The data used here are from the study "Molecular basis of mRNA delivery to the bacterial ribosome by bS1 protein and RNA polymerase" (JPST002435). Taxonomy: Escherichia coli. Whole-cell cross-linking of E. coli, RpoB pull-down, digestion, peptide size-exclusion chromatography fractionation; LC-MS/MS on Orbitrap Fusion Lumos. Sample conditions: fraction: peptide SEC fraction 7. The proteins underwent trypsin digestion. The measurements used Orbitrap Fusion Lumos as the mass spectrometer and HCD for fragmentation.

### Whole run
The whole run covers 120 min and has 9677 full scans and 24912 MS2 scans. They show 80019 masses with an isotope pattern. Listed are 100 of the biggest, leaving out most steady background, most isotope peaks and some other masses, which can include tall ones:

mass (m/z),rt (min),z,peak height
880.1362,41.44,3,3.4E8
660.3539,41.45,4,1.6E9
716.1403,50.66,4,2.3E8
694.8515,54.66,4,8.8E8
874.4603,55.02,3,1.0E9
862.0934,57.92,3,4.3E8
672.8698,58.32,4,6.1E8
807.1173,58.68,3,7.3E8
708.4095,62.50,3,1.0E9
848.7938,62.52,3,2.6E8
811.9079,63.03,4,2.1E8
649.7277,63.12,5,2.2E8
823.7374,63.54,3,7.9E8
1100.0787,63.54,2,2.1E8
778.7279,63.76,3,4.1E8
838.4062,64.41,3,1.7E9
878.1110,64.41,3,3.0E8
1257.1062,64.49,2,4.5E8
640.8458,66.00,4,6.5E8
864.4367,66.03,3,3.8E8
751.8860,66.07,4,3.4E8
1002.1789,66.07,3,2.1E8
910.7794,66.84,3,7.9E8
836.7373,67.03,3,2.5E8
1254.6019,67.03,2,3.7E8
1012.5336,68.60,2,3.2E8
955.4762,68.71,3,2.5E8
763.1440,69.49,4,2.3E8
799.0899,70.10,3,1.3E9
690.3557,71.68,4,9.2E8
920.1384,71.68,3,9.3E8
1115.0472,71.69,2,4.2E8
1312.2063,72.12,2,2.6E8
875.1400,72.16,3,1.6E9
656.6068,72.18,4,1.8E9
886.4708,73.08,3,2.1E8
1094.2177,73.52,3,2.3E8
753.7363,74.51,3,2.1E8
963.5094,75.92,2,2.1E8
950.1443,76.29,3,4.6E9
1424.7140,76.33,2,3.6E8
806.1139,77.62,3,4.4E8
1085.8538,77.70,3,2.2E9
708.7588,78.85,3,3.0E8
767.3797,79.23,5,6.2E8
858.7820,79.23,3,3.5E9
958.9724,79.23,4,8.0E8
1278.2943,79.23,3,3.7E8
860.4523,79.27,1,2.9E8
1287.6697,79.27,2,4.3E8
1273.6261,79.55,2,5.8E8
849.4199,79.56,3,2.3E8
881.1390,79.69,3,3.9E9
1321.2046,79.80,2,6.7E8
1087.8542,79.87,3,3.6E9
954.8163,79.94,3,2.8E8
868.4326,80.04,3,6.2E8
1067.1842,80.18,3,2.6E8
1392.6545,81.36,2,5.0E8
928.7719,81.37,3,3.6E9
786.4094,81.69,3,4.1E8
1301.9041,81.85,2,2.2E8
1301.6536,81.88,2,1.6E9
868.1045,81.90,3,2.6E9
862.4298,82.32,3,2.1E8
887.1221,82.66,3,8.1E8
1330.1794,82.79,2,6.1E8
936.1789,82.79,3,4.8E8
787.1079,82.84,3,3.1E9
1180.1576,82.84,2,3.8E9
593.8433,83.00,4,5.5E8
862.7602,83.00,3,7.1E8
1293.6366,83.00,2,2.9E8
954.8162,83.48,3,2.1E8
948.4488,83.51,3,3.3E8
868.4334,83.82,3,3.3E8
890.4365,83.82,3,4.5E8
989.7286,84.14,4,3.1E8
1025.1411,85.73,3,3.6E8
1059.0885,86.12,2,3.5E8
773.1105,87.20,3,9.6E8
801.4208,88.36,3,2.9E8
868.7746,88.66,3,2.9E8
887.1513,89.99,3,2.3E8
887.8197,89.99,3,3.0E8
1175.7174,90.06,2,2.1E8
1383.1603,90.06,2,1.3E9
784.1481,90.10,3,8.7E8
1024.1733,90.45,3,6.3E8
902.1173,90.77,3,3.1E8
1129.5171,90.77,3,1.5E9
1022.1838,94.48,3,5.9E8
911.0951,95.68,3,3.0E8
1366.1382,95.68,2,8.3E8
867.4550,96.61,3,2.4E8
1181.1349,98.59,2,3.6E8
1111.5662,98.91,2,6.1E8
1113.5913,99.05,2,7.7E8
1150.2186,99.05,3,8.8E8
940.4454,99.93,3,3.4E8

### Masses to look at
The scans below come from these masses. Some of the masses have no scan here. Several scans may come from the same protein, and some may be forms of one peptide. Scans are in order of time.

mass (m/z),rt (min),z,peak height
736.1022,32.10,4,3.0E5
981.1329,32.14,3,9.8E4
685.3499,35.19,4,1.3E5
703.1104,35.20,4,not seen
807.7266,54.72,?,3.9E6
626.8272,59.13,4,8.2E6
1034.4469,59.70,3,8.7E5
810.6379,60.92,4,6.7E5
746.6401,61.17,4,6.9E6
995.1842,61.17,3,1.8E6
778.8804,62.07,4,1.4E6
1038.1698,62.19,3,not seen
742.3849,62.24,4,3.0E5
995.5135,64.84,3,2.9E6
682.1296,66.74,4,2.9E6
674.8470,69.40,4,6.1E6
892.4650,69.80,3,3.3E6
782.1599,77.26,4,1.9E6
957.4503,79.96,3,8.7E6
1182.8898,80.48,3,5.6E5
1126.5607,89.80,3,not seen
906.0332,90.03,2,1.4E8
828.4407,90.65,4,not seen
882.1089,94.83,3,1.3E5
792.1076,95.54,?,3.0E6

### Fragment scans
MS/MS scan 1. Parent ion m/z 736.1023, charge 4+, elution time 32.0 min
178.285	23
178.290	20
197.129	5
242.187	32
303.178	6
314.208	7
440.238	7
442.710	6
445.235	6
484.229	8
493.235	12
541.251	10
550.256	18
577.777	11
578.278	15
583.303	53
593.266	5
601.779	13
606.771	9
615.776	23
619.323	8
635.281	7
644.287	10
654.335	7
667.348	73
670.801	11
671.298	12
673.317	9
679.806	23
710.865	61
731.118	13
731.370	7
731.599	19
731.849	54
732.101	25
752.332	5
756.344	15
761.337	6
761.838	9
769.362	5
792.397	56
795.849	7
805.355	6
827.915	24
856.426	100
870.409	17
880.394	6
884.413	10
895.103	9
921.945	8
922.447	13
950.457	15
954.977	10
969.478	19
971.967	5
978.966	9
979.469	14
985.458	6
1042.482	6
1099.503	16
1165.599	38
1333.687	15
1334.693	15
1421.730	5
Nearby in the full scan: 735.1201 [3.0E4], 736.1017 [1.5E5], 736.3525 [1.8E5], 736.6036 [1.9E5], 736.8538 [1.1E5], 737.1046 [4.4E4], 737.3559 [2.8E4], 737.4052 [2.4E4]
Ranking:
#1 VGDKDTGPNTGGMGAYSPAPVVTDDVHQR	very high, 99%
Protein: Phosphoribosylamine--glycine ligase (purD, Q8X612)
Identified fragments: 197.129 -> int(PV); 303.178 -> y(2); 440.238 -> y(3); 442.710 -> b(9)++; 445.235 -> y(12)+++; 484.229 -> b(10)-H2O++; 493.235 -> b(10)++; 541.251 -> b(12)-H2O++; 550.256 -> b(12)++; 583.303 -> y(10)++; 606.771 -> b(13)-H2O++; 615.776 -> b(13)++; 635.281 -> b(14)-H2O++; 644.287 -> b(14)++; 654.335 -> y(5); 667.348 -> y(12)++; 670.801 -> b(15)-H2O++; 671.298 -> b(15)-NH3++; 673.317 -> b(7); 679.806 -> b(15)++; 710.865 -> y(13)++; 731.599 -> precursor-H2O++++; 731.849 -> precursor-NH3++++; 732.101 -> precursor-NH3++++ isotope; 752.332 -> y(6)-NH3; 761.337 -> b(16)++; 761.838 -> b(16)++ isotope; 769.362 -> y(6); 792.397 -> y(14)++; 795.849 -> b(17)-H2O++; 827.915 -> y(15)++; 856.426 -> y(16)++; 870.409 -> y(7); 884.413 -> b(9); 921.945 -> y(17)++; 922.447 -> y(17)++ isotope; 950.457 -> y(18)++; 969.478 -> y(8); 978.966 -> y(19)++; 979.469 -> y(19)++ isotope; 985.458 -> b(10); 1042.482 -> b(11); 1099.503 -> b(12); 1165.599 -> y(10); 1333.687 -> y(12); 1334.693 -> y(12) isotope

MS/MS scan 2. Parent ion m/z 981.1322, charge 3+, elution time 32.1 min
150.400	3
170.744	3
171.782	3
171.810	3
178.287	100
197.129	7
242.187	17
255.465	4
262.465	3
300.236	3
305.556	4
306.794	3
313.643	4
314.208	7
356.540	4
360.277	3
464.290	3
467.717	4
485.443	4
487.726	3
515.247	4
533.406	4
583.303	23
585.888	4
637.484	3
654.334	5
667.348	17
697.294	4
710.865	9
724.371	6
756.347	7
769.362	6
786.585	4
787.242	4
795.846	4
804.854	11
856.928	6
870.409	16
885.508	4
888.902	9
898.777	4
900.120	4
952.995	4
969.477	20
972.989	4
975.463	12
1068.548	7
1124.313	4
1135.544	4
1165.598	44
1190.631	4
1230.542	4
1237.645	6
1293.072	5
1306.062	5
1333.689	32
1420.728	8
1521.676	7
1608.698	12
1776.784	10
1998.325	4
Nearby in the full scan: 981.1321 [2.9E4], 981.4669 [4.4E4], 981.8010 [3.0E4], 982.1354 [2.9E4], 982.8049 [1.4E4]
Same neutral mass as scan 1, in a different charge state and at about the same time. The peaks in common include scan 1's y(6), y(7), y(8), y(10), y(10)++, y(12), y(12)++ and y(13)++.
Ranking:
#1 VGDKDTGPNTGGMGAYSPAPVVTDDVHQR	high, 90%
Protein: Phosphoribosylamine--glycine ligase (purD, Q8X612)
Identified fragments: 197.129 -> int(PV); 464.290 -> int(PAPVV); 515.247 -> b(5); 583.303 -> y(10)++; 654.334 -> y(5); 667.348 -> y(12)++; 710.865 -> y(13)++; 769.362 -> y(6); 795.846 -> b(17)-H2O++; 804.854 -> b(17)++; 870.409 -> y(7); 888.902 -> b(19)++; 969.477 -> y(8); 975.463 -> precursor-NH3+++; 1068.548 -> y(9); 1165.598 -> y(10); 1230.542 -> b(13); 1333.689 -> y(12); 1420.728 -> y(13); 1521.676 -> b(16); 1608.698 -> b(17); 1776.784 -> b(19)

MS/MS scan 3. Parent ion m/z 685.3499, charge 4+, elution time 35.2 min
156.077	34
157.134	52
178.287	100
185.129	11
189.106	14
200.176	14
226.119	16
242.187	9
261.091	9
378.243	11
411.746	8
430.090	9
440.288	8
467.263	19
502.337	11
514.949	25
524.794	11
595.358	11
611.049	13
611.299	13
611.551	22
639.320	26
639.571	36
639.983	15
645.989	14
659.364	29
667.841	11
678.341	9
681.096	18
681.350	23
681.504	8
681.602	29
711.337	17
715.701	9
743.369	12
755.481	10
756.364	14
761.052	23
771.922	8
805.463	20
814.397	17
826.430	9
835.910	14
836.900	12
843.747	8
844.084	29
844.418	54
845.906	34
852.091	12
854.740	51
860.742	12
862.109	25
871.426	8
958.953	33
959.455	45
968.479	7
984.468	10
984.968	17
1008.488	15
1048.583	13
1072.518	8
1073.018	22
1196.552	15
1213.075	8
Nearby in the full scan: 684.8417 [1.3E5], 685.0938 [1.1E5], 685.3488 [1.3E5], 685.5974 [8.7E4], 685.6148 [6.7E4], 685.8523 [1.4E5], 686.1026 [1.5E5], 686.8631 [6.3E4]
Ranking:
#1 ALLC[Carbamidomethyl]HDTFTHPQPTAPEVQKPTLH	high, 90%
Protein: UPF0149 protein YgfB (ygfB, P0A8C6)
Identified fragments: 156.077 -> y(1); 157.134 -> a(2); 185.129 -> b(2); 411.746 -> y(7)++; 440.288 -> int(KPTL); 467.263 -> y(4); 514.949 -> y(14)+++; 524.794 -> y(9)++; 595.358 -> y(5); 611.049 -> y(21)++++; 611.299 -> y(21)++++ isotope; 611.551 -> y(21)++++ 2nd isotope; 639.320 -> y(22)++++; 639.571 -> y(22)++++ isotope; 659.364 -> y(12)++; 681.096 -> precursor-NH3++++; 681.350 -> precursor-NH3++++ isotope; 681.602 -> precursor-NH3++++ 2nd isotope; 711.337 -> b(12)++; 761.052 -> y(20)+++; 771.922 -> y(14)++; 805.463 -> y(7)-NH3; 814.397 -> y(21)+++; 836.900 -> b(15)-H2O++; 845.906 -> b(15)++; 852.091 -> y(22)+++; 958.953 -> b(17)++; 959.455 -> b(17)++ isotope; 1008.488 -> b(18)++; 1048.583 -> y(9); 1072.518 -> b(19)++; 1196.552 -> b(10)

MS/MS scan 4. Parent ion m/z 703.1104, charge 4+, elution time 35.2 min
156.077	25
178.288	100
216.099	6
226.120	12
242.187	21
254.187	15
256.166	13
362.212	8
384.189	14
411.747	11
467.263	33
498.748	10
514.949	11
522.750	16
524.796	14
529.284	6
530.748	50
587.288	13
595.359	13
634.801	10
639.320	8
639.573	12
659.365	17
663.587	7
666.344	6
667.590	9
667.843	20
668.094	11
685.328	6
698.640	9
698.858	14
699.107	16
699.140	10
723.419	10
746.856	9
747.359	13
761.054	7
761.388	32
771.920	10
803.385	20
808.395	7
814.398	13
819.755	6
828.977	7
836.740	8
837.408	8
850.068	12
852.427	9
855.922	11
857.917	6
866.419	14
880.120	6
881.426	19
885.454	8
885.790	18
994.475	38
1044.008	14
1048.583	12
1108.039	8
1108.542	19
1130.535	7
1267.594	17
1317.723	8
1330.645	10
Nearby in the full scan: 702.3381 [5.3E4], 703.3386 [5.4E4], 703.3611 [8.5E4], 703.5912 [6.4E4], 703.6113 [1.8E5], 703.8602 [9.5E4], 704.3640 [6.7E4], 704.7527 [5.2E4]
Against scan 3, the neutral mass is about 71.04 Da heavier. The peaks in common include that scan's y(9), y(9)++, y(12)++, y(14)++, y(14)+++, y(20)+++, y(21)+++ and y(22)++++. Shifted by that mass, divided by the ion's charge: scan 3's b(2) to 256.166 (b(3) here), b(10) to 1267.594 (b(11) here), b(12)++ to 746.856 (b(13)++ here), b(15)++ to 881.426 (b(16)++ here), b(17)++ to 994.475 (b(18)++ here).
Ranking:
#1 AALLC[Carbamidomethyl]HDTFTHPQPTAPEVQKPTLH	very high, 99%
Protein: UPF0149 protein YgfB (ygfB, P0A8C6)
Identified fragments: 156.077 -> y(1); 256.166 -> b(3); 362.212 -> y(6)++; 411.747 -> y(7)++; 467.263 -> y(4); 514.949 -> y(14)+++; 524.796 -> y(9)++; 529.284 -> b(5); 595.359 -> y(5); 639.320 -> y(22)++++; 639.573 -> y(22)++++ isotope; 659.365 -> y(12)++; 666.344 -> b(6); 667.590 -> y(23)++++; 667.843 -> y(23)++++ isotope; 668.094 -> y(23)++++ 2nd isotope; 698.858 -> precursor-NH3++++; 699.107 -> precursor-NH3++++ isotope; 723.419 -> y(6); 746.856 -> b(13)++; 747.359 -> b(13)++ isotope; 761.054 -> y(20)+++; 771.920 -> y(14)++; 814.398 -> y(21)+++; 881.426 -> b(16)++; 885.454 -> b(24)+++; 885.790 -> b(24)+++ isotope; 994.475 -> b(18)++; 1044.008 -> b(19)++; 1048.583 -> y(9); 1108.039 -> b(20)++; 1108.542 -> b(20)++ isotope; 1130.535 -> b(10); 1267.594 -> b(11); 1317.723 -> y(12)

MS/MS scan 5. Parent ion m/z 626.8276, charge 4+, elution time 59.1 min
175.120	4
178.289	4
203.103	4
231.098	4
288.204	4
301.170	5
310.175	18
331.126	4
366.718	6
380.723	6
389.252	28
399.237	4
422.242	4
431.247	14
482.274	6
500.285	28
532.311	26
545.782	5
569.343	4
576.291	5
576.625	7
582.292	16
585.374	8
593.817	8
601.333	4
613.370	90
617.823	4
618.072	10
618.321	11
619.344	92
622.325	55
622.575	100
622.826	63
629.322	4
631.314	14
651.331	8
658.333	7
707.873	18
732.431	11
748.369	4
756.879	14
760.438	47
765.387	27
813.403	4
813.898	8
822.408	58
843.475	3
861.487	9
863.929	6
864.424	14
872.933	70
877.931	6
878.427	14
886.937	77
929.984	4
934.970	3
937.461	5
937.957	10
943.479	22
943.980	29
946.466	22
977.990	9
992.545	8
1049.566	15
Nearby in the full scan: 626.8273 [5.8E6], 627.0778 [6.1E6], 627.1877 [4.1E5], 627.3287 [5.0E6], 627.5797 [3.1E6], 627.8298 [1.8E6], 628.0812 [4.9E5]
Ranking: no confident match

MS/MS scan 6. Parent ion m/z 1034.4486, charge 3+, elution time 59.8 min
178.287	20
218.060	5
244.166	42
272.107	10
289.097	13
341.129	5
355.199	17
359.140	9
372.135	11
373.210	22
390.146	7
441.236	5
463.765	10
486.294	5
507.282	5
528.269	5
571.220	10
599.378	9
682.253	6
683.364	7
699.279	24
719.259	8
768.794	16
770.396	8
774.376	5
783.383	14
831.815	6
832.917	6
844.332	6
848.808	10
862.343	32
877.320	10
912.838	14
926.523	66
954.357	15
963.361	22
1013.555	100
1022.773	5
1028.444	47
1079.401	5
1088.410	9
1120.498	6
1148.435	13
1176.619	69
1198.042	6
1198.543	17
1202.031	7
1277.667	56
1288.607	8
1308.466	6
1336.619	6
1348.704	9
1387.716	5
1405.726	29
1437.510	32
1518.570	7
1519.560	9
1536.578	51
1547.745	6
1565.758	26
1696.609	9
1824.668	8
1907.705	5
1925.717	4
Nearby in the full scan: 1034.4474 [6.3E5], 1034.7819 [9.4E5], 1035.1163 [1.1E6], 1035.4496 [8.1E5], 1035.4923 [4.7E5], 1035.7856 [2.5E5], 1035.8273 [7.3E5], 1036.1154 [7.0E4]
Ranking:
#1 C[Pyro-carbamidomethyl]KSPDQYGDNC[Carbamidomethyl]EVC[Carbamidomethyl]GATYSPTELIEPK	moderate, 75%
Protein: Methionine--tRNA ligase (metG, Q8X7E7), if the peptide is right
Identified fragments: 218.060 -> int(C[Carbamidomethyl]G); 244.166 -> y(2); 272.107 -> b(2); 289.097 -> int(C[Carbamidomethyl]GA); 341.129 -> b(3)-H2O; 355.199 -> y(3)-H2O; 359.140 -> b(3); 373.210 -> y(3); 390.146 -> int(C[Carbamidomethyl]GAT); 441.236 -> int(PTEL); 463.765 -> y(8)++; 486.294 -> y(4); 507.282 -> y(9)++; 571.220 -> b(5); 599.378 -> y(5); 682.253 -> b(6)-NH3; 683.364 -> int(PTELIE); 699.279 -> b(6); 719.259 -> b(12)++; 768.794 -> b(13)++; 774.376 -> y(14)-H2O++; 783.383 -> y(14)++; 832.917 -> y(15)++; 844.332 -> b(7)-H2O; 848.808 -> b(14)++; 862.343 -> b(7); 877.320 -> b(15)++; 912.838 -> b(16)++; 926.523 -> y(8); 954.357 -> b(17)-H2O++; 963.361 -> b(17)++; 1013.555 -> y(9); 1028.444 -> precursor-H2O+++; 1079.401 -> b(19)-H2O++; 1088.410 -> b(19)++; 1120.498 -> y(20)++; 1148.435 -> b(10); 1176.619 -> y(10); 1202.031 -> y(21)++; 1277.667 -> y(11); 1308.466 -> b(11); 1348.704 -> y(12); 1387.716 -> y(13)-H2O; 1405.726 -> y(13); 1437.510 -> b(12); 1518.570 -> b(13)-H2O; 1519.560 -> b(13)-NH3; 1536.578 -> b(13); 1547.745 -> y(14)-H2O; 1565.758 -> y(14); 1696.609 -> b(14); 1824.668 -> b(16); 1907.705 -> b(17)-H2O; 1925.717 -> b(17)

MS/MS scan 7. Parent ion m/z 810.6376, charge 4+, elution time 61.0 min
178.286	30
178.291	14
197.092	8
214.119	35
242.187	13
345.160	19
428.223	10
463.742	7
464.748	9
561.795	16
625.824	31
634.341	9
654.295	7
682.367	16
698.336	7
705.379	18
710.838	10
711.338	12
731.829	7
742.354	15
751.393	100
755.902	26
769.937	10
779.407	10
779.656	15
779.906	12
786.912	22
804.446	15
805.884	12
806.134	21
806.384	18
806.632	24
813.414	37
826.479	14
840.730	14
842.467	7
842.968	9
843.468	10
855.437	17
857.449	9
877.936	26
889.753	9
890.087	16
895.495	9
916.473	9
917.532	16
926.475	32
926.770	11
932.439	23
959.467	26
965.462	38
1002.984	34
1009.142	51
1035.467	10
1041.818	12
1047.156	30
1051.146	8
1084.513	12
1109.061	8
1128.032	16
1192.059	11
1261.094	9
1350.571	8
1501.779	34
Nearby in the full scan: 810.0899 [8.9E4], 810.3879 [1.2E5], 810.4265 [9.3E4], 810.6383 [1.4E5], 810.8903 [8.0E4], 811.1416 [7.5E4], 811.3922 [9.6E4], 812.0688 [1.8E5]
Ranking:
#1 VNMVQFHQSYSYEDFIQGYRPNGVGFR at M+1	very high, 98%
Protein: Type IV methyl-directed restriction enzyme EcoKMcrB subunit (mcrB, P15005)
Identified fragments: 197.092 -> b(2)-NH3; 214.119 -> b(2); 345.160 -> b(3); 561.795 -> y(10)++; 625.824 -> y(11)++; 682.367 -> y(12)++; 755.902 -> y(13)++; 805.884 -> precursor-H2O++++; 806.134 -> precursor-NH3++++; 806.384 -> precursor-NH3++++ isotope; 806.632 -> precursor-NH3++++ 2nd isotope; 813.414 -> y(14)++; 840.730 -> y(21)+++; 877.936 -> y(15)++; 889.753 -> y(22)+++; 890.087 -> y(22)+++ isotope; 932.439 -> y(23)+++; 959.467 -> y(16)++; 965.462 -> y(24)+++; 1002.984 -> y(17)++; 1009.142 -> y(25)+++; 1047.156 -> y(26)+++; 1084.513 -> y(18)++; 1128.032 -> y(19)++; 1192.059 -> y(20)++

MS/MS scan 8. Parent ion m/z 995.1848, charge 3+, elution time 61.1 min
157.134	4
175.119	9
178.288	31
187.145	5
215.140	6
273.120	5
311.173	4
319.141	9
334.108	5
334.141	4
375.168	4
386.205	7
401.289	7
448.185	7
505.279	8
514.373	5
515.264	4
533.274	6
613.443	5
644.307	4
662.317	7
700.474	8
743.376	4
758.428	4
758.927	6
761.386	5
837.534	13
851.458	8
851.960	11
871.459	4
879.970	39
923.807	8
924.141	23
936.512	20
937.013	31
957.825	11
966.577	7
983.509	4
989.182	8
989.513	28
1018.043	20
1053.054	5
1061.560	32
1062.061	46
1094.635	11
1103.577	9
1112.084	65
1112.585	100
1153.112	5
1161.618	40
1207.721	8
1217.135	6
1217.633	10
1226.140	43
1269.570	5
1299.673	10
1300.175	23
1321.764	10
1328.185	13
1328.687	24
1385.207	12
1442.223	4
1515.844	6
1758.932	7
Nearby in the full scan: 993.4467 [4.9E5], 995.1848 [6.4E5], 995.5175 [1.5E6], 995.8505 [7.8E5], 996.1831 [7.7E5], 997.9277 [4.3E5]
Ranking:
#1 LTNGFEVTSYIGGEGHNLQEHSVILIR	very high, 99%
Protein: Small ribosomal subunit protein uS12 (rpsL, P0A7S5)
Identified fragments: 175.119 -> y(1); 187.145 -> a(2); 215.140 -> b(2); 273.120 -> int(TNG); 311.173 -> b(3)-H2O; 319.141 -> int(NGF); 334.141 -> int(GFE); 386.205 -> b(4); 401.289 -> y(3); 448.185 -> int(NGFE); 505.279 -> a(5); 514.373 -> y(4); 515.264 -> b(5)-H2O; 533.274 -> b(5); 613.443 -> y(5); 644.307 -> b(6)-H2O; 662.317 -> b(6); 700.474 -> y(6); 743.376 -> b(7)-H2O; 758.428 -> y(13)++; 758.927 -> y(13)++ isotope; 761.386 -> b(7); 837.534 -> y(7); 851.458 -> y(15)++; 851.960 -> y(15)++ isotope; 871.459 -> y(16)-NH3++; 879.970 -> y(16)++; 923.807 -> y(25)+++; 924.141 -> y(25)+++ isotope; 936.512 -> y(17)++; 937.013 -> y(17)++ isotope; 966.577 -> y(8); 989.182 -> precursor-H2O+++; 989.513 -> precursor-NH3+++; 1018.043 -> y(18)++; 1053.054 -> y(19)-NH3++; 1061.560 -> y(19)++; 1062.061 -> y(19)++ isotope; 1094.635 -> y(9); 1103.577 -> y(20)-NH3++; 1112.084 -> y(20)++; 1112.585 -> y(20)++ isotope; 1153.112 -> y(21)-NH3++; 1161.618 -> y(21)++; 1207.721 -> y(10); 1217.135 -> y(22)-H2O++; 1217.633 -> y(22)-NH3++; 1226.140 -> y(22)++; 1299.673 -> y(23)++; 1300.175 -> y(23)++ isotope; 1321.764 -> y(11); 1328.185 -> y(24)++; 1328.687 -> y(24)++ isotope; 1385.207 -> y(25)++; 1515.844 -> y(13); 1758.932 -> y(16)

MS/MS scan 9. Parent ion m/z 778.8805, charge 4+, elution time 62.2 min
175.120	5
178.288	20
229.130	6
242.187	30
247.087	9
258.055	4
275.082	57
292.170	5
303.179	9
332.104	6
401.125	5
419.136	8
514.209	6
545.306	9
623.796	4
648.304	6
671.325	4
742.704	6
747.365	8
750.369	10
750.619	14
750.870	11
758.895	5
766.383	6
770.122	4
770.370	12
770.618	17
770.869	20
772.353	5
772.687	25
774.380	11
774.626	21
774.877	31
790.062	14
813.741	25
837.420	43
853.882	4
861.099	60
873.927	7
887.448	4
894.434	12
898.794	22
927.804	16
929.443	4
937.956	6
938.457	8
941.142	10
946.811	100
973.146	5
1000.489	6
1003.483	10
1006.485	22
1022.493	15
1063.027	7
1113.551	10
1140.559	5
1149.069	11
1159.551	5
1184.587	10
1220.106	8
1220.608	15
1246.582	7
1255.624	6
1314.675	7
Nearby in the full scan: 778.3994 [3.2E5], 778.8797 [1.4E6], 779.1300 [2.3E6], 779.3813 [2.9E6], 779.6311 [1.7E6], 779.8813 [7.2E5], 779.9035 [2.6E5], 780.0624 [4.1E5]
Ranking:
#1 NC[Carbamidomethyl]GSLAAAAATLHQTQSALSHQFSDLEQR	very high, 99%
Protein: HTH-type transcriptional regulator MetR (metR, P0A9G0)
Identified fragments: 175.120 -> y(1); 247.087 -> a(2); 258.055 -> b(2)-NH3; 275.082 -> b(2); 303.179 -> y(2); 332.104 -> b(3); 401.125 -> b(4)-H2O; 419.136 -> b(4); 514.209 -> b(5)-H2O; 545.306 -> y(4); 623.796 -> y(10)++; 671.325 -> y(17)+++; 742.704 -> y(19)+++; 747.365 -> y(6); 750.369 -> y(13)-H2O++; 750.870 -> y(13)-H2O++ isotope; 766.383 -> y(20)+++; 774.380 -> precursor-H2O++++; 774.626 -> precursor-NH3++++; 774.877 -> precursor-NH3++++ isotope; 790.062 -> y(21)+++; 813.741 -> y(22)+++; 837.420 -> y(23)+++; 861.099 -> y(24)+++; 873.927 -> y(15)++; 894.434 -> y(7); 898.794 -> y(25)+++; 927.804 -> y(26)+++; 929.443 -> y(16)-NH3++; 937.956 -> y(16)++; 938.457 -> y(16)++ isotope; 946.811 -> y(27)+++; 1006.485 -> y(17)++; 1022.493 -> y(8); 1063.027 -> y(18)++; 1113.551 -> y(19)++; 1140.559 -> y(20)-NH3++; 1149.069 -> y(20)++; 1159.551 -> y(9); 1184.587 -> y(21)++; 1220.106 -> y(22)++; 1220.608 -> y(22)++ isotope; 1246.582 -> y(10); 1255.624 -> y(23)++

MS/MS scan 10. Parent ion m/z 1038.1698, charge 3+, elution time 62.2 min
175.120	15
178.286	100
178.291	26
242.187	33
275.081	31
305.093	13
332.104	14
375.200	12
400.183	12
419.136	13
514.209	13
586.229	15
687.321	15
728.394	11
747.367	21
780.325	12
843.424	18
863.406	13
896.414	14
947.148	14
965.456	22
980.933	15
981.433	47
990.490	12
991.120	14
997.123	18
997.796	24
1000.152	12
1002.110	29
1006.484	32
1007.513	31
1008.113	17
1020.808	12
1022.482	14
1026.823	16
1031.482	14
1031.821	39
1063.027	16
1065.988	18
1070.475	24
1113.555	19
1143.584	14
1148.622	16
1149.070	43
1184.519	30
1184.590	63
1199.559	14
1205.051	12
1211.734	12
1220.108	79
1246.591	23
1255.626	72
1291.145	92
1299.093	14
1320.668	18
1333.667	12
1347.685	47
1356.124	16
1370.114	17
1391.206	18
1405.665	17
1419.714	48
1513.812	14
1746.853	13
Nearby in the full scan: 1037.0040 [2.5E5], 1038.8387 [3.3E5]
Same neutral mass as scan 9, at another charge and at about the same time. Shared peaks include that scan's y(10), y(17)++, y(18)++, y(19)++, y(20)++, y(21)++, y(22)++ and y(23)++.
Ranking:
#1 NC[Carbamidomethyl]GSLAAAAATLHQTQSALSHQFSDLEQR	very high, 99%
Protein: HTH-type transcriptional regulator MetR (metR, P0A9G0)
Identified fragments: 175.120 -> y(1); 275.081 -> b(2); 305.093 -> int(C[Carbamidomethyl]GS); 332.104 -> b(3); 419.136 -> b(4); 514.209 -> b(5)-H2O; 586.229 -> b(6)-NH3; 747.367 -> y(6); 1000.152 -> y(28)+++; 1006.484 -> y(17)++; 1063.027 -> y(18)++; 1113.555 -> y(19)++; 1149.070 -> y(20)++; 1184.590 -> y(21)++; 1220.108 -> y(22)++; 1246.591 -> y(10); 1255.626 -> y(23)++; 1291.145 -> y(24)++; 1347.685 -> y(25)++; 1391.206 -> y(26)++; 1405.665 -> b(27)++; 1419.714 -> y(27)++; 1746.853 -> y(15)
Probably co-isolated: FGSSISGSHVAIDDIEGAWNSSTQYEGGNK (3+, m/z 1038.48): 375.200 -> y(4); 896.414 -> y(8); 1070.475 -> y(10); 1143.584 -> b(12); 1184.519 -> y(11)

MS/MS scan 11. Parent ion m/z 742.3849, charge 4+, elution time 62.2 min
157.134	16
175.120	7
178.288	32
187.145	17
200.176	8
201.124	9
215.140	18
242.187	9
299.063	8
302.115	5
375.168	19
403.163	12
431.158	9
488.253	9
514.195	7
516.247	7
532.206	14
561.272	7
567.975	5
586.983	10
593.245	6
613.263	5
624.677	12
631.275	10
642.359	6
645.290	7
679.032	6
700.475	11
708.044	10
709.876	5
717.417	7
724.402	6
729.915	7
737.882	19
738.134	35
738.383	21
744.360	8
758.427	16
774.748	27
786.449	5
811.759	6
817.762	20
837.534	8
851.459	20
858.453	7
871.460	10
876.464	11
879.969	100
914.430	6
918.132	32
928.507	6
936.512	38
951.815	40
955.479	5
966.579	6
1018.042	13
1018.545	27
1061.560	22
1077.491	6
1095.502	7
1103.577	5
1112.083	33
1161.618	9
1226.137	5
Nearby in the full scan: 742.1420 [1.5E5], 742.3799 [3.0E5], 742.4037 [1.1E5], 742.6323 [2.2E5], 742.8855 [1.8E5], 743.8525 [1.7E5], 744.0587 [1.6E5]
Relative to scan 8, the neutral mass is about 17.02 Da lighter. Shared peaks include that scan's y(15)++, y(16)++, y(17)++, y(18)++, y(19)++, y(20)++, y(21)++ and y(22)++. Shifted by that mass, divided by the ion's charge: that scan's b(5) to 516.247, b(6) to 645.290, b(7) to 744.360, y(25)+++ to 918.132.
Ranking:
#1 LTN[Ammonia-loss]GFEVTSYIGGEGHNLQEHSVILIR	moderate, 70%
Protein: Small ribosomal subunit protein uS12 (rpsL, P0A7S5), if the peptide is right
Identified fragments: 175.120 -> y(1); 187.145 -> a(2); 201.124 -> int(VT); 215.140 -> b(2); 302.115 -> int(N[Ammonia-loss]GF); 403.163 -> int(TN[Ammonia-loss]GF); 431.158 -> int(N[Ammonia-loss]GFE); 488.253 -> a(5); 516.247 -> b(5); 567.975 -> y(15)+++; 586.983 -> y(16)+++; 624.677 -> y(17)+++; 645.290 -> b(6); 679.032 -> y(18)+++; 700.475 -> y(6); 708.044 -> y(19)+++; 729.915 -> y(12)++; 737.882 -> precursor-H2O++++; 738.134 -> precursor-NH3++++; 738.383 -> precursor-NH3++++ isotope; 744.360 -> b(7); 758.427 -> y(13)++; 774.748 -> y(21)+++; 817.762 -> y(22)+++; 837.534 -> y(7); 851.459 -> y(15)++; 871.460 -> y(16)-NH3++; 879.969 -> y(16)++; 914.430 -> b(9)-H2O; 918.132 -> y(25)+++; 936.512 -> y(17)++; 951.815 -> y(26)+++; 966.579 -> y(8); 1018.042 -> y(18)++; 1018.545 -> y(18)++ isotope; 1061.560 -> y(19)++; 1077.491 -> b(10)-H2O; 1095.502 -> b(10); 1103.577 -> y(20)-NH3++; 1112.083 -> y(20)++; 1161.618 -> y(21)++; 1226.137 -> y(22)++

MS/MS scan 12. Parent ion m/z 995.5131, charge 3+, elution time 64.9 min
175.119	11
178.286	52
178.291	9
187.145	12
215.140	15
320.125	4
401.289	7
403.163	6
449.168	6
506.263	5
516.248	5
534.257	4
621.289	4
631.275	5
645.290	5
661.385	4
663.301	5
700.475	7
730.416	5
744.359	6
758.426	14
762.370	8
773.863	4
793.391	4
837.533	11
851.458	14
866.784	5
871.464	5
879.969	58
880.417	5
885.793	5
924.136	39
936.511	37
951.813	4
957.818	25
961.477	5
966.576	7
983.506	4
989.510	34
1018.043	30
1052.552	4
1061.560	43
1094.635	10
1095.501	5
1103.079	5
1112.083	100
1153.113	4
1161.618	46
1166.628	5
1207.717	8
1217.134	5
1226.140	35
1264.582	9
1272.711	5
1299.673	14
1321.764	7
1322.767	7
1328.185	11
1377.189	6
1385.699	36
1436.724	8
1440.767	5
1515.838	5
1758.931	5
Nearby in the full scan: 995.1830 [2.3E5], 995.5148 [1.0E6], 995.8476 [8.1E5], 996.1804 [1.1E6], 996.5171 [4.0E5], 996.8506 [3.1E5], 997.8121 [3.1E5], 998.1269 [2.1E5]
Compared with scan 8, the neutral mass is about 0.98 Da heavier. The peaks in common include scan 8's y(17)++, y(18)++, y(19)++, y(20)++, y(21)++, y(22)++, y(23)++ and y(24)++. Shifted by that mass, divided by the ion's charge: that scan's b(5) to 534.257, b(6) to 663.301, b(7) to 762.370, y(25)++ to 1385.699, y(25)+++ to 924.136.
Ranking:
#1 LTN[Deamidated]GFEVTSYIGGEGHNLQEHSVILIR	very high, 98%
Protein: Small ribosomal subunit protein uS12 (rpsL, P0A7S5)
Identified fragments: 175.119 -> y(1); 187.145 -> a(2); 215.140 -> b(2); 320.125 -> int(N[Deamidated]GF); 401.289 -> y(3); 449.168 -> int(N[Deamidated]GFE); 506.263 -> a(5); 516.248 -> b(5)-H2O; 534.257 -> b(5); 645.290 -> b(6)-H2O; 661.385 -> y(11)++; 663.301 -> b(6); 700.475 -> y(6); 744.359 -> b(7)-H2O; 758.426 -> y(13)++; 762.370 -> b(7); 837.533 -> y(7); 851.458 -> y(15)++; 879.969 -> y(16)++; 885.793 -> y(24)+++; 924.136 -> y(25)+++; 936.511 -> y(17)++; 957.818 -> y(26)+++; 966.576 -> y(8); 989.510 -> precursor-H2O+++; 1018.043 -> y(18)++; 1052.552 -> y(19)-H2O++; 1061.560 -> y(19)++; 1094.635 -> y(9); 1095.501 -> b(10)-H2O; 1103.079 -> y(20)-H2O++; 1112.083 -> y(20)++; 1153.113 -> y(21)-NH3++; 1161.618 -> y(21)++; 1207.717 -> y(10); 1217.134 -> y(22)-H2O++; 1226.140 -> y(22)++; 1299.673 -> y(23)++; 1321.764 -> y(11); 1322.767 -> y(11) isotope; 1328.185 -> y(24)++; 1377.189 -> y(25)-NH3++; 1385.699 -> y(25)++; 1515.838 -> y(13); 1758.931 -> y(16)

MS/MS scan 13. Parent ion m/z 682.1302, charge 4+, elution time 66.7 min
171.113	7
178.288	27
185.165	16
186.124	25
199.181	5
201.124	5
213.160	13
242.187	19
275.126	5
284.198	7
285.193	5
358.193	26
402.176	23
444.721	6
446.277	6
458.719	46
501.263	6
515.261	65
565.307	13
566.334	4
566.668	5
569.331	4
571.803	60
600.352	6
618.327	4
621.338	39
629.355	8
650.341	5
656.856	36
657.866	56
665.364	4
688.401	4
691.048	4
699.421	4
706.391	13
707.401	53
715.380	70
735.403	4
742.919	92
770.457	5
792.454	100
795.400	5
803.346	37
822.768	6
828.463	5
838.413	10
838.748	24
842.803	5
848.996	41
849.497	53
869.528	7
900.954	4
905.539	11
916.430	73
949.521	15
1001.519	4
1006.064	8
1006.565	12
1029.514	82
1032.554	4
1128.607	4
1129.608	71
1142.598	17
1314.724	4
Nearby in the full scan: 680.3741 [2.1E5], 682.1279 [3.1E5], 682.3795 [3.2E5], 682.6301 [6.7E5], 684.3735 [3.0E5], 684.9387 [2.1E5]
Ranking:
#1 HHVENADLLIVAVGKPGFIPGDWIK	very high, 99%
Protein: Bifunctional protein FolD (folD, P24186)
Identified fragments: 171.113 -> int(VA); 185.165 -> int(IV-CO); 186.124 -> int(GK); 213.160 -> int(IV); 242.187 -> y(2)-H2O; 275.126 -> b(2); 284.198 -> int(IVA); 285.193 -> int(VGK); 358.193 -> y(6)++; 402.176 -> b(7)++; 446.277 -> y(3); 458.719 -> b(8)++; 515.261 -> b(9)++; 565.307 -> y(10)++; 566.334 -> y(16)+++; 566.668 -> y(16)+++ isotope; 571.803 -> b(10)++; 618.327 -> y(5); 621.338 -> b(11)++; 629.355 -> y(11)++; 656.856 -> b(12)++; 657.866 -> y(12)++; 706.391 -> b(13)++; 707.401 -> y(13)++; 715.380 -> y(6); 742.919 -> y(14)++; 792.454 -> y(15)++; 803.346 -> b(7); 822.768 -> b(23)+++; 828.463 -> y(7); 848.996 -> y(16)++; 849.497 -> y(16)++ isotope; 905.539 -> y(17)++; 916.430 -> b(8); 949.521 -> b(18)++; 1001.519 -> a(9); 1006.064 -> b(19)++; 1006.565 -> b(19)++ isotope; 1029.514 -> b(9); 1032.554 -> y(9); 1129.608 -> y(10); 1142.598 -> b(10); 1314.724 -> y(12)

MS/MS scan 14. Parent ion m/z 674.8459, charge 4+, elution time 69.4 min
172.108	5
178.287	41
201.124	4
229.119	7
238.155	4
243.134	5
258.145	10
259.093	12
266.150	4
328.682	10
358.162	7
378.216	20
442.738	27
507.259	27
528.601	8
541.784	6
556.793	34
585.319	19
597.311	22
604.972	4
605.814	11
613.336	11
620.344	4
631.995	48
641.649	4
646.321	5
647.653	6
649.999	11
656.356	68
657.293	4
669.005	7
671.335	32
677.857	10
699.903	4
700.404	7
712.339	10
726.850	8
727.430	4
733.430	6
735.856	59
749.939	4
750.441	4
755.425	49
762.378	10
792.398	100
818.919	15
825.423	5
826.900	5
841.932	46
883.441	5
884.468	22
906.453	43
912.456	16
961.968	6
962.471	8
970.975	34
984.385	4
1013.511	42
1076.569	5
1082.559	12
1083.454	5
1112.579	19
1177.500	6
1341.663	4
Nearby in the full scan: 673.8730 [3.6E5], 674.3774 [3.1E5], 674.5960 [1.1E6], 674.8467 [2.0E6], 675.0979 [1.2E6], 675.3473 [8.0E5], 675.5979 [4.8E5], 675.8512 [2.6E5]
Ranking: no reliable match
Some peaks fit a peptide that may have been co-isolated: RISPMAVEEVIEMQGLSLDPTSHR (4+, m/z 674.60): 585.319 -> b(5); 597.311 -> y(5); 656.356 -> b(6); 712.339 -> y(6); 755.425 -> b(7); 825.423 -> y(7); 884.468 -> b(8); 912.456 -> y(8); 1013.511 -> b(9); 1082.559 -> y(10); 1112.579 -> b(10); 1341.663 -> y(12)

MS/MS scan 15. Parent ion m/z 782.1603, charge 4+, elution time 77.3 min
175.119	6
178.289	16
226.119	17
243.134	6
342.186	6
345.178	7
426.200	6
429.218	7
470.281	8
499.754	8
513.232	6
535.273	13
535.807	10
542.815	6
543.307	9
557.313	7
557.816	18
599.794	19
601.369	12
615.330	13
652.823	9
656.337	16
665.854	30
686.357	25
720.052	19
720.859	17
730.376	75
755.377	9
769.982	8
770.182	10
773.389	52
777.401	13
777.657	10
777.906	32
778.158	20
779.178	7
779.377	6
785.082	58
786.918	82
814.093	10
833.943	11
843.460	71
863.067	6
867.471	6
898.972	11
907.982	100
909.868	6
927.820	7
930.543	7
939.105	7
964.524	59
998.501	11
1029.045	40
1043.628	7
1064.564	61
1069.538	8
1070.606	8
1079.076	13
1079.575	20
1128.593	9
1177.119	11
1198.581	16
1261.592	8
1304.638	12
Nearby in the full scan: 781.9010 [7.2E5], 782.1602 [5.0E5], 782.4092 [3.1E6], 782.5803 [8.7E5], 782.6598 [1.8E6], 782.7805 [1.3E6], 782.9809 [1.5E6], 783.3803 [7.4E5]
Ranking:
#1 SEKPMLSPQAELELLETDERLDALLER	very high, 99%
Protein: Der GTPase-activating protein YihI (yihI, Q8X8G9)
Identified fragments: 175.119 -> y(1); 226.119 -> int(PQ); 243.134 -> int(EL); 342.186 -> int(PML); 345.178 -> b(3); 426.200 -> int(PQAE); 429.218 -> int(PMLS); 470.281 -> int(KPML); 499.754 -> b(9)++; 535.273 -> b(10)++; 557.816 -> y(9)++; 599.794 -> b(11)++; 601.369 -> y(5); 615.330 -> y(10)++; 656.337 -> b(12)++; 665.854 -> y(11)++; 686.357 -> b(6); 720.859 -> b(13)++; 730.376 -> y(12)++; 755.377 -> b(7)-H2O; 773.389 -> b(7); 777.401 -> b(14)++; 777.657 -> precursor-H2O++++; 777.906 -> precursor-NH3++++; 778.158 -> precursor-NH3++++ isotope; 785.082 -> y(20)+++; 786.918 -> y(13)++; 814.093 -> y(21)+++; 833.943 -> b(15)++; 843.460 -> y(14)++; 898.972 -> y(15)-H2O++; 907.982 -> y(15)++; 927.820 -> y(24)+++; 964.524 -> y(16)++; 998.501 -> b(9); 1029.045 -> y(17)++; 1064.564 -> y(18)++; 1069.538 -> b(10); 1128.593 -> y(19)++; 1177.119 -> y(20)++; 1198.581 -> b(11)

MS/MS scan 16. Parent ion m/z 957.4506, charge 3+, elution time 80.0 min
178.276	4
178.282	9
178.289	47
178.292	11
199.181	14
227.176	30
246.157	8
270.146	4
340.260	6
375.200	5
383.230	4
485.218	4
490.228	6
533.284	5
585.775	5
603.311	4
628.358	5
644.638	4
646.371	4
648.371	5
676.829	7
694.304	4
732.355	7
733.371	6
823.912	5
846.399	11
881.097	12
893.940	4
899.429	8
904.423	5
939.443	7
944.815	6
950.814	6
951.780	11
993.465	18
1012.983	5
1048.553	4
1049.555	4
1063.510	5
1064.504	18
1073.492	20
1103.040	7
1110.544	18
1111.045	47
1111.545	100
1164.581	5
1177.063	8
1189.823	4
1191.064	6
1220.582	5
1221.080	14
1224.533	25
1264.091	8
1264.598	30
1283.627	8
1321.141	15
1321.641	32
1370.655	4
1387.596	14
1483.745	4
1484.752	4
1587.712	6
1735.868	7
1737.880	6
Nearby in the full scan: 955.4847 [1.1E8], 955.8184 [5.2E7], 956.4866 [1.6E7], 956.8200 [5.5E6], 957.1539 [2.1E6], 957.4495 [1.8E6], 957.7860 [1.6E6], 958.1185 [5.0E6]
Ranking:
#1 KLWTDGADGEPISLYC[Carbamidomethyl]AFNELDEAR	very high, 99%
Protein: DNA helicase II (uvrD, P03018)
Identified fragments: 246.157 -> y(2); 375.200 -> y(3); 490.228 -> y(4); 585.775 -> b(11)++; 603.311 -> y(5); 676.829 -> b(13)-H2O++; 694.304 -> y(11)++; 732.355 -> y(6); 733.371 -> b(14)-H2O++; 823.912 -> b(15)++; 846.399 -> y(7); 899.429 -> y(15)++; 939.443 -> b(17)++; 951.780 -> precursor-NH3+++; 993.465 -> y(8); 1012.983 -> b(18)++; 1064.504 -> y(9); 1073.492 -> b(10); 1191.064 -> b(21)++; 1224.533 -> y(10); 1283.627 -> b(12); 1370.655 -> b(13); 1387.596 -> y(11); 1483.745 -> b(14); 1484.752 -> b(14) isotope; 1587.712 -> y(13)

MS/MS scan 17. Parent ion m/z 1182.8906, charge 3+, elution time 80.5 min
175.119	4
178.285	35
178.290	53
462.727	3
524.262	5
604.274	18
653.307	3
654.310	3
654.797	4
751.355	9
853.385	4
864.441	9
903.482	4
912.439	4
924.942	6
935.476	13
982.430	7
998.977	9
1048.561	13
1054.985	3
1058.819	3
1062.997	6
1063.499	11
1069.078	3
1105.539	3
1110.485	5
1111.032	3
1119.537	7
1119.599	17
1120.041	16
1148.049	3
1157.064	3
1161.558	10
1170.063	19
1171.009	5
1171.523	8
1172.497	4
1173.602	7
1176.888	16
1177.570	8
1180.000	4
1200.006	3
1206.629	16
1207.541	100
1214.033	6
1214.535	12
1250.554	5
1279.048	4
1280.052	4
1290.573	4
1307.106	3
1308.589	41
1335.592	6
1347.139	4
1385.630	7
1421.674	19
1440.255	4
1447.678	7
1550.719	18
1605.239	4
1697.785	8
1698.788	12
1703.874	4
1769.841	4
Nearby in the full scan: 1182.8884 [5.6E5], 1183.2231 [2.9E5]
Ranking:
#1 WQHEAVIALASPDNMNAFELTPQEAEEWYR at M+1	very high, 99%
Protein: Ribosomal RNA small subunit methyltransferase F (rsmF, P76273)
Identified fragments: 175.119 -> y(1); 524.262 -> y(3); 604.274 -> y(9)++; 653.307 -> y(4); 654.310 -> y(4) isotope; 654.797 -> y(10)++; 751.355 -> b(6); 853.385 -> y(6); 864.441 -> b(7); 924.942 -> b(17)++; 935.476 -> b(8); 982.430 -> y(7); 1048.561 -> b(9); 1062.997 -> b(19)++; 1063.499 -> b(19)++ isotope; 1110.485 -> y(8); 1111.032 -> b(20)-NH3++; 1119.537 -> b(20)++; 1119.599 -> b(10); 1120.041 -> b(20)++ isotope; 1161.558 -> b(21)-NH3++; 1170.063 -> b(21)++; 1176.888 -> precursor-NH3+++; 1206.629 -> b(11); 1207.541 -> y(9); 1214.033 -> y(20)++; 1214.535 -> y(20)++ isotope; 1290.573 -> y(10)-H2O; 1308.589 -> y(10); 1347.139 -> b(24)++; 1421.674 -> y(11); 1550.719 -> y(12); 1697.785 -> y(13); 1698.788 -> y(13) isotope

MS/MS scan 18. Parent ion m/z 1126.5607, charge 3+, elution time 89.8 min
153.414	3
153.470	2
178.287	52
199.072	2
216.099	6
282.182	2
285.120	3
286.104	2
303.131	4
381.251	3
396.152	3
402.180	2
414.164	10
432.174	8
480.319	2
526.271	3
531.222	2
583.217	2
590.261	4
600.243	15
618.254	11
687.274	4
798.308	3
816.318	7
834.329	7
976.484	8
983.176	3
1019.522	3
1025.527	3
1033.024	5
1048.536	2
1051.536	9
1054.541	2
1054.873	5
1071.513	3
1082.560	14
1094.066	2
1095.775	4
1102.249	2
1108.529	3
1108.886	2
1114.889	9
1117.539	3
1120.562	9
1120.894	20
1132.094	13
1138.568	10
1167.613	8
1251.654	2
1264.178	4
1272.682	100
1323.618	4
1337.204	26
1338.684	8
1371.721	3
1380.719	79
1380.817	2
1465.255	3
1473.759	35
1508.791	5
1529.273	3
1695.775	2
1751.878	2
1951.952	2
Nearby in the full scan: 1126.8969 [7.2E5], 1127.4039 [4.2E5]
Ranking:
#1 ESSQWSEPLAVVIAENEGISLSPEHWEVVR	very high, 99%
Protein: Sulfurtransferase TusE (tusE, Q8XD82)
Identified fragments: 199.072 -> b(2)-H2O; 216.099 -> int(SQ); 282.182 -> int(PLA); 285.120 -> int(SSQ-H2O); 286.104 -> b(3)-H2O; 303.131 -> int(SSQ); 381.251 -> int(PLAV); 402.180 -> int(SQW); 414.164 -> b(4)-H2O; 432.174 -> b(4); 480.319 -> int(PLAVV); 526.271 -> y(8)++; 531.222 -> int(QWSE); 590.261 -> a(5); 600.243 -> b(5)-H2O; 618.254 -> b(5); 687.274 -> b(6)-H2O; 816.318 -> b(7)-H2O; 834.329 -> b(7); 976.484 -> y(17)++; 1025.527 -> y(27)+++; 1033.024 -> y(18)++; 1051.536 -> y(8); 1054.541 -> y(28)+++; 1054.873 -> y(28)+++ isotope; 1082.560 -> y(19)++; 1120.562 -> precursor-H2O+++; 1120.894 -> precursor-NH3+++; 1132.094 -> y(20)++; 1138.568 -> y(9); 1167.613 -> y(21)++; 1251.654 -> y(10); 1264.178 -> y(23)-NH3++; 1272.682 -> y(23)++; 1337.204 -> y(24)++; 1338.684 -> y(11); 1371.721 -> y(25)-H2O++; 1380.719 -> y(25)++; 1465.255 -> y(26)-NH3++; 1473.759 -> y(26)++; 1508.791 -> y(13); 1529.273 -> y(27)-NH3++; 1751.878 -> y(15); 1951.952 -> y(17)

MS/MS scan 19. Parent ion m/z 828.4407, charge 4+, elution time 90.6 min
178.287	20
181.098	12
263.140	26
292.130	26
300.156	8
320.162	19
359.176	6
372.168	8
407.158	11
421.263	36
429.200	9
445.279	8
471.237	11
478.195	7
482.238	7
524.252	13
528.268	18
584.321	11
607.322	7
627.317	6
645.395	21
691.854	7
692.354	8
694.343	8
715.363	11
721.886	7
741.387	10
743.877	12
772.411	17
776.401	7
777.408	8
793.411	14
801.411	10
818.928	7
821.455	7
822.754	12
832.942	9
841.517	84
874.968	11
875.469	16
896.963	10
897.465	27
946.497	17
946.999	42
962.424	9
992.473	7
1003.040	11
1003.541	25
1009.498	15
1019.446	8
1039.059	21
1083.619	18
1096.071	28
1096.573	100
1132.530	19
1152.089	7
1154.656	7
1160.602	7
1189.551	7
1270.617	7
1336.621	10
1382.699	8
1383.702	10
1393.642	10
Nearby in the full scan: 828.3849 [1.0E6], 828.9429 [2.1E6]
Ranking: none found

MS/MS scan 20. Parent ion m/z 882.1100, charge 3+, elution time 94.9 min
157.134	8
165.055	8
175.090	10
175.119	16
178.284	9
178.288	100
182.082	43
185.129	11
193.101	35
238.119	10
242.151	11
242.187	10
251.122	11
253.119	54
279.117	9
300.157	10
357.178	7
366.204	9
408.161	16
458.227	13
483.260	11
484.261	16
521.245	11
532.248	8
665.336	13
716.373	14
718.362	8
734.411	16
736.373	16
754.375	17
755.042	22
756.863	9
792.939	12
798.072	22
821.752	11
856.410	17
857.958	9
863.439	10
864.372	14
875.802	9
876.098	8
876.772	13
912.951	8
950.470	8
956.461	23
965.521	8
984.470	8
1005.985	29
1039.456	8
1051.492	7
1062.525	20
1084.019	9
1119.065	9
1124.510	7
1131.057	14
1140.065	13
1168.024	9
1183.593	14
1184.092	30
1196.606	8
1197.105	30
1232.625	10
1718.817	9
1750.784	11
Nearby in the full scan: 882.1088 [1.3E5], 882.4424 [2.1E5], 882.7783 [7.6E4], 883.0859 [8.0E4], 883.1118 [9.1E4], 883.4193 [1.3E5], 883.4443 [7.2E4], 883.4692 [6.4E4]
Ranking:
#1 FMELIDALAQETADMPLHVQTDR	high, 90%
Protein: DNA helicase II (uvrD, P03018)
Identified fragments: 175.119 -> y(1); 251.122 -> a(2); 279.117 -> b(2); 408.161 -> b(3); 483.260 -> y(8)++; 521.245 -> b(4); 756.863 -> y(13)++; 856.410 -> y(15)++; 876.098 -> precursor-H2O+++; 912.951 -> y(16)++; 965.521 -> y(8); 1005.985 -> y(18)++; 1062.525 -> y(19)++; 1119.065 -> y(20)++; 1183.593 -> y(21)++; 1184.092 -> y(21)++ isotope

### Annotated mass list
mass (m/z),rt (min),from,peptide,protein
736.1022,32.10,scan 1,VGDKDTGPNTGGMGAYSPAPVVTDDVHQR,purD
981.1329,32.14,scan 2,VGDKDTGPNTGGMGAYSPAPVVTDDVHQR,purD
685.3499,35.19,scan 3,ALLC[Carbamidomethyl]HDTFTHPQPTAPEVQKPTLH,ygfB
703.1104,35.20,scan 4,AALLC[Carbamidomethyl]HDTFTHPQPTAPEVQKPTLH,ygfB
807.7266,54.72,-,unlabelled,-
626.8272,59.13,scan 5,unlabelled,-
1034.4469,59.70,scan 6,C[Pyro-carbamidomethyl]KSPDQYGDNC[Carbamidomethyl]EVC[Carbamidomethyl]GATYSPTELIEPK (uncertain),"metG, if the peptide is right"
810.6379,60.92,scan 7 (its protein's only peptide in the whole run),VNMVQFHQSYSYEDFIQGYRPNGVGFR at M+1,mcrB (rests on one peptide)
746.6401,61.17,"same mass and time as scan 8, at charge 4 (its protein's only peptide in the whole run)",LTNGFEVTSYIGGEGHNLQEHSVILIR,rpsL (rests on one peptide)
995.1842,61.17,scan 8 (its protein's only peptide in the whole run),LTNGFEVTSYIGGEGHNLQEHSVILIR,rpsL (rests on one peptide)
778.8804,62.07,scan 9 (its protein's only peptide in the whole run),NC[Carbamidomethyl]GSLAAAAATLHQTQSALSHQFSDLEQR,metR (rests on one peptide)
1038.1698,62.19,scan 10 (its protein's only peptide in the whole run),NC[Carbamidomethyl]GSLAAAAATLHQTQSALSHQFSDLEQR,metR (rests on one peptide)
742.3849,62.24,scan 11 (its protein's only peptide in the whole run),LTN[Ammonia-loss]GFEVTSYIGGEGHNLQEHSVILIR (uncertain),"rpsL, if the peptide is right (rests on one peptide)"
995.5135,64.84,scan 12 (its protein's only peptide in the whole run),LTN[Deamidated]GFEVTSYIGGEGHNLQEHSVILIR,rpsL (rests on one peptide)
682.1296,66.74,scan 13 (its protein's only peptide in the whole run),HHVENADLLIVAVGKPGFIPGDWIK,folD (rests on one peptide)
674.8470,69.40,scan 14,unlabelled,-
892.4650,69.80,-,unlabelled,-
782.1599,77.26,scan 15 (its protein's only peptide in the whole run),SEKPMLSPQAELELLETDERLDALLER,yihI (rests on one peptide)
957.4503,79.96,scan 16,KLWTDGADGEPISLYC[Carbamidomethyl]AFNELDEAR,uvrD
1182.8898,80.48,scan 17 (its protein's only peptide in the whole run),WQHEAVIALASPDNMNAFELTPQEAEEWYR at M+1,rsmF (rests on one peptide)
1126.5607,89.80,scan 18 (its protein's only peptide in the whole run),ESSQWSEPLAVVIAENEGISLSPEHWEVVR,tusE (rests on one peptide)
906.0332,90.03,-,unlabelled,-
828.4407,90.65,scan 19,unlabelled,-
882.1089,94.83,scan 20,FMELIDALAQETADMPLHVQTDR,uvrD
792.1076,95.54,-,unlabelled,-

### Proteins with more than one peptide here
- Scans 3 and 4: 2 peptides of UPF0149 protein YgfB (ygfB, P0A8C6). These scans cover residues 168-192 of its 192 residues.
- Scans 16 and 20: 2 peptides of DNA helicase II (uvrD, P03018). These scans cover residues 307-331 and 461-483 of its 720 residues.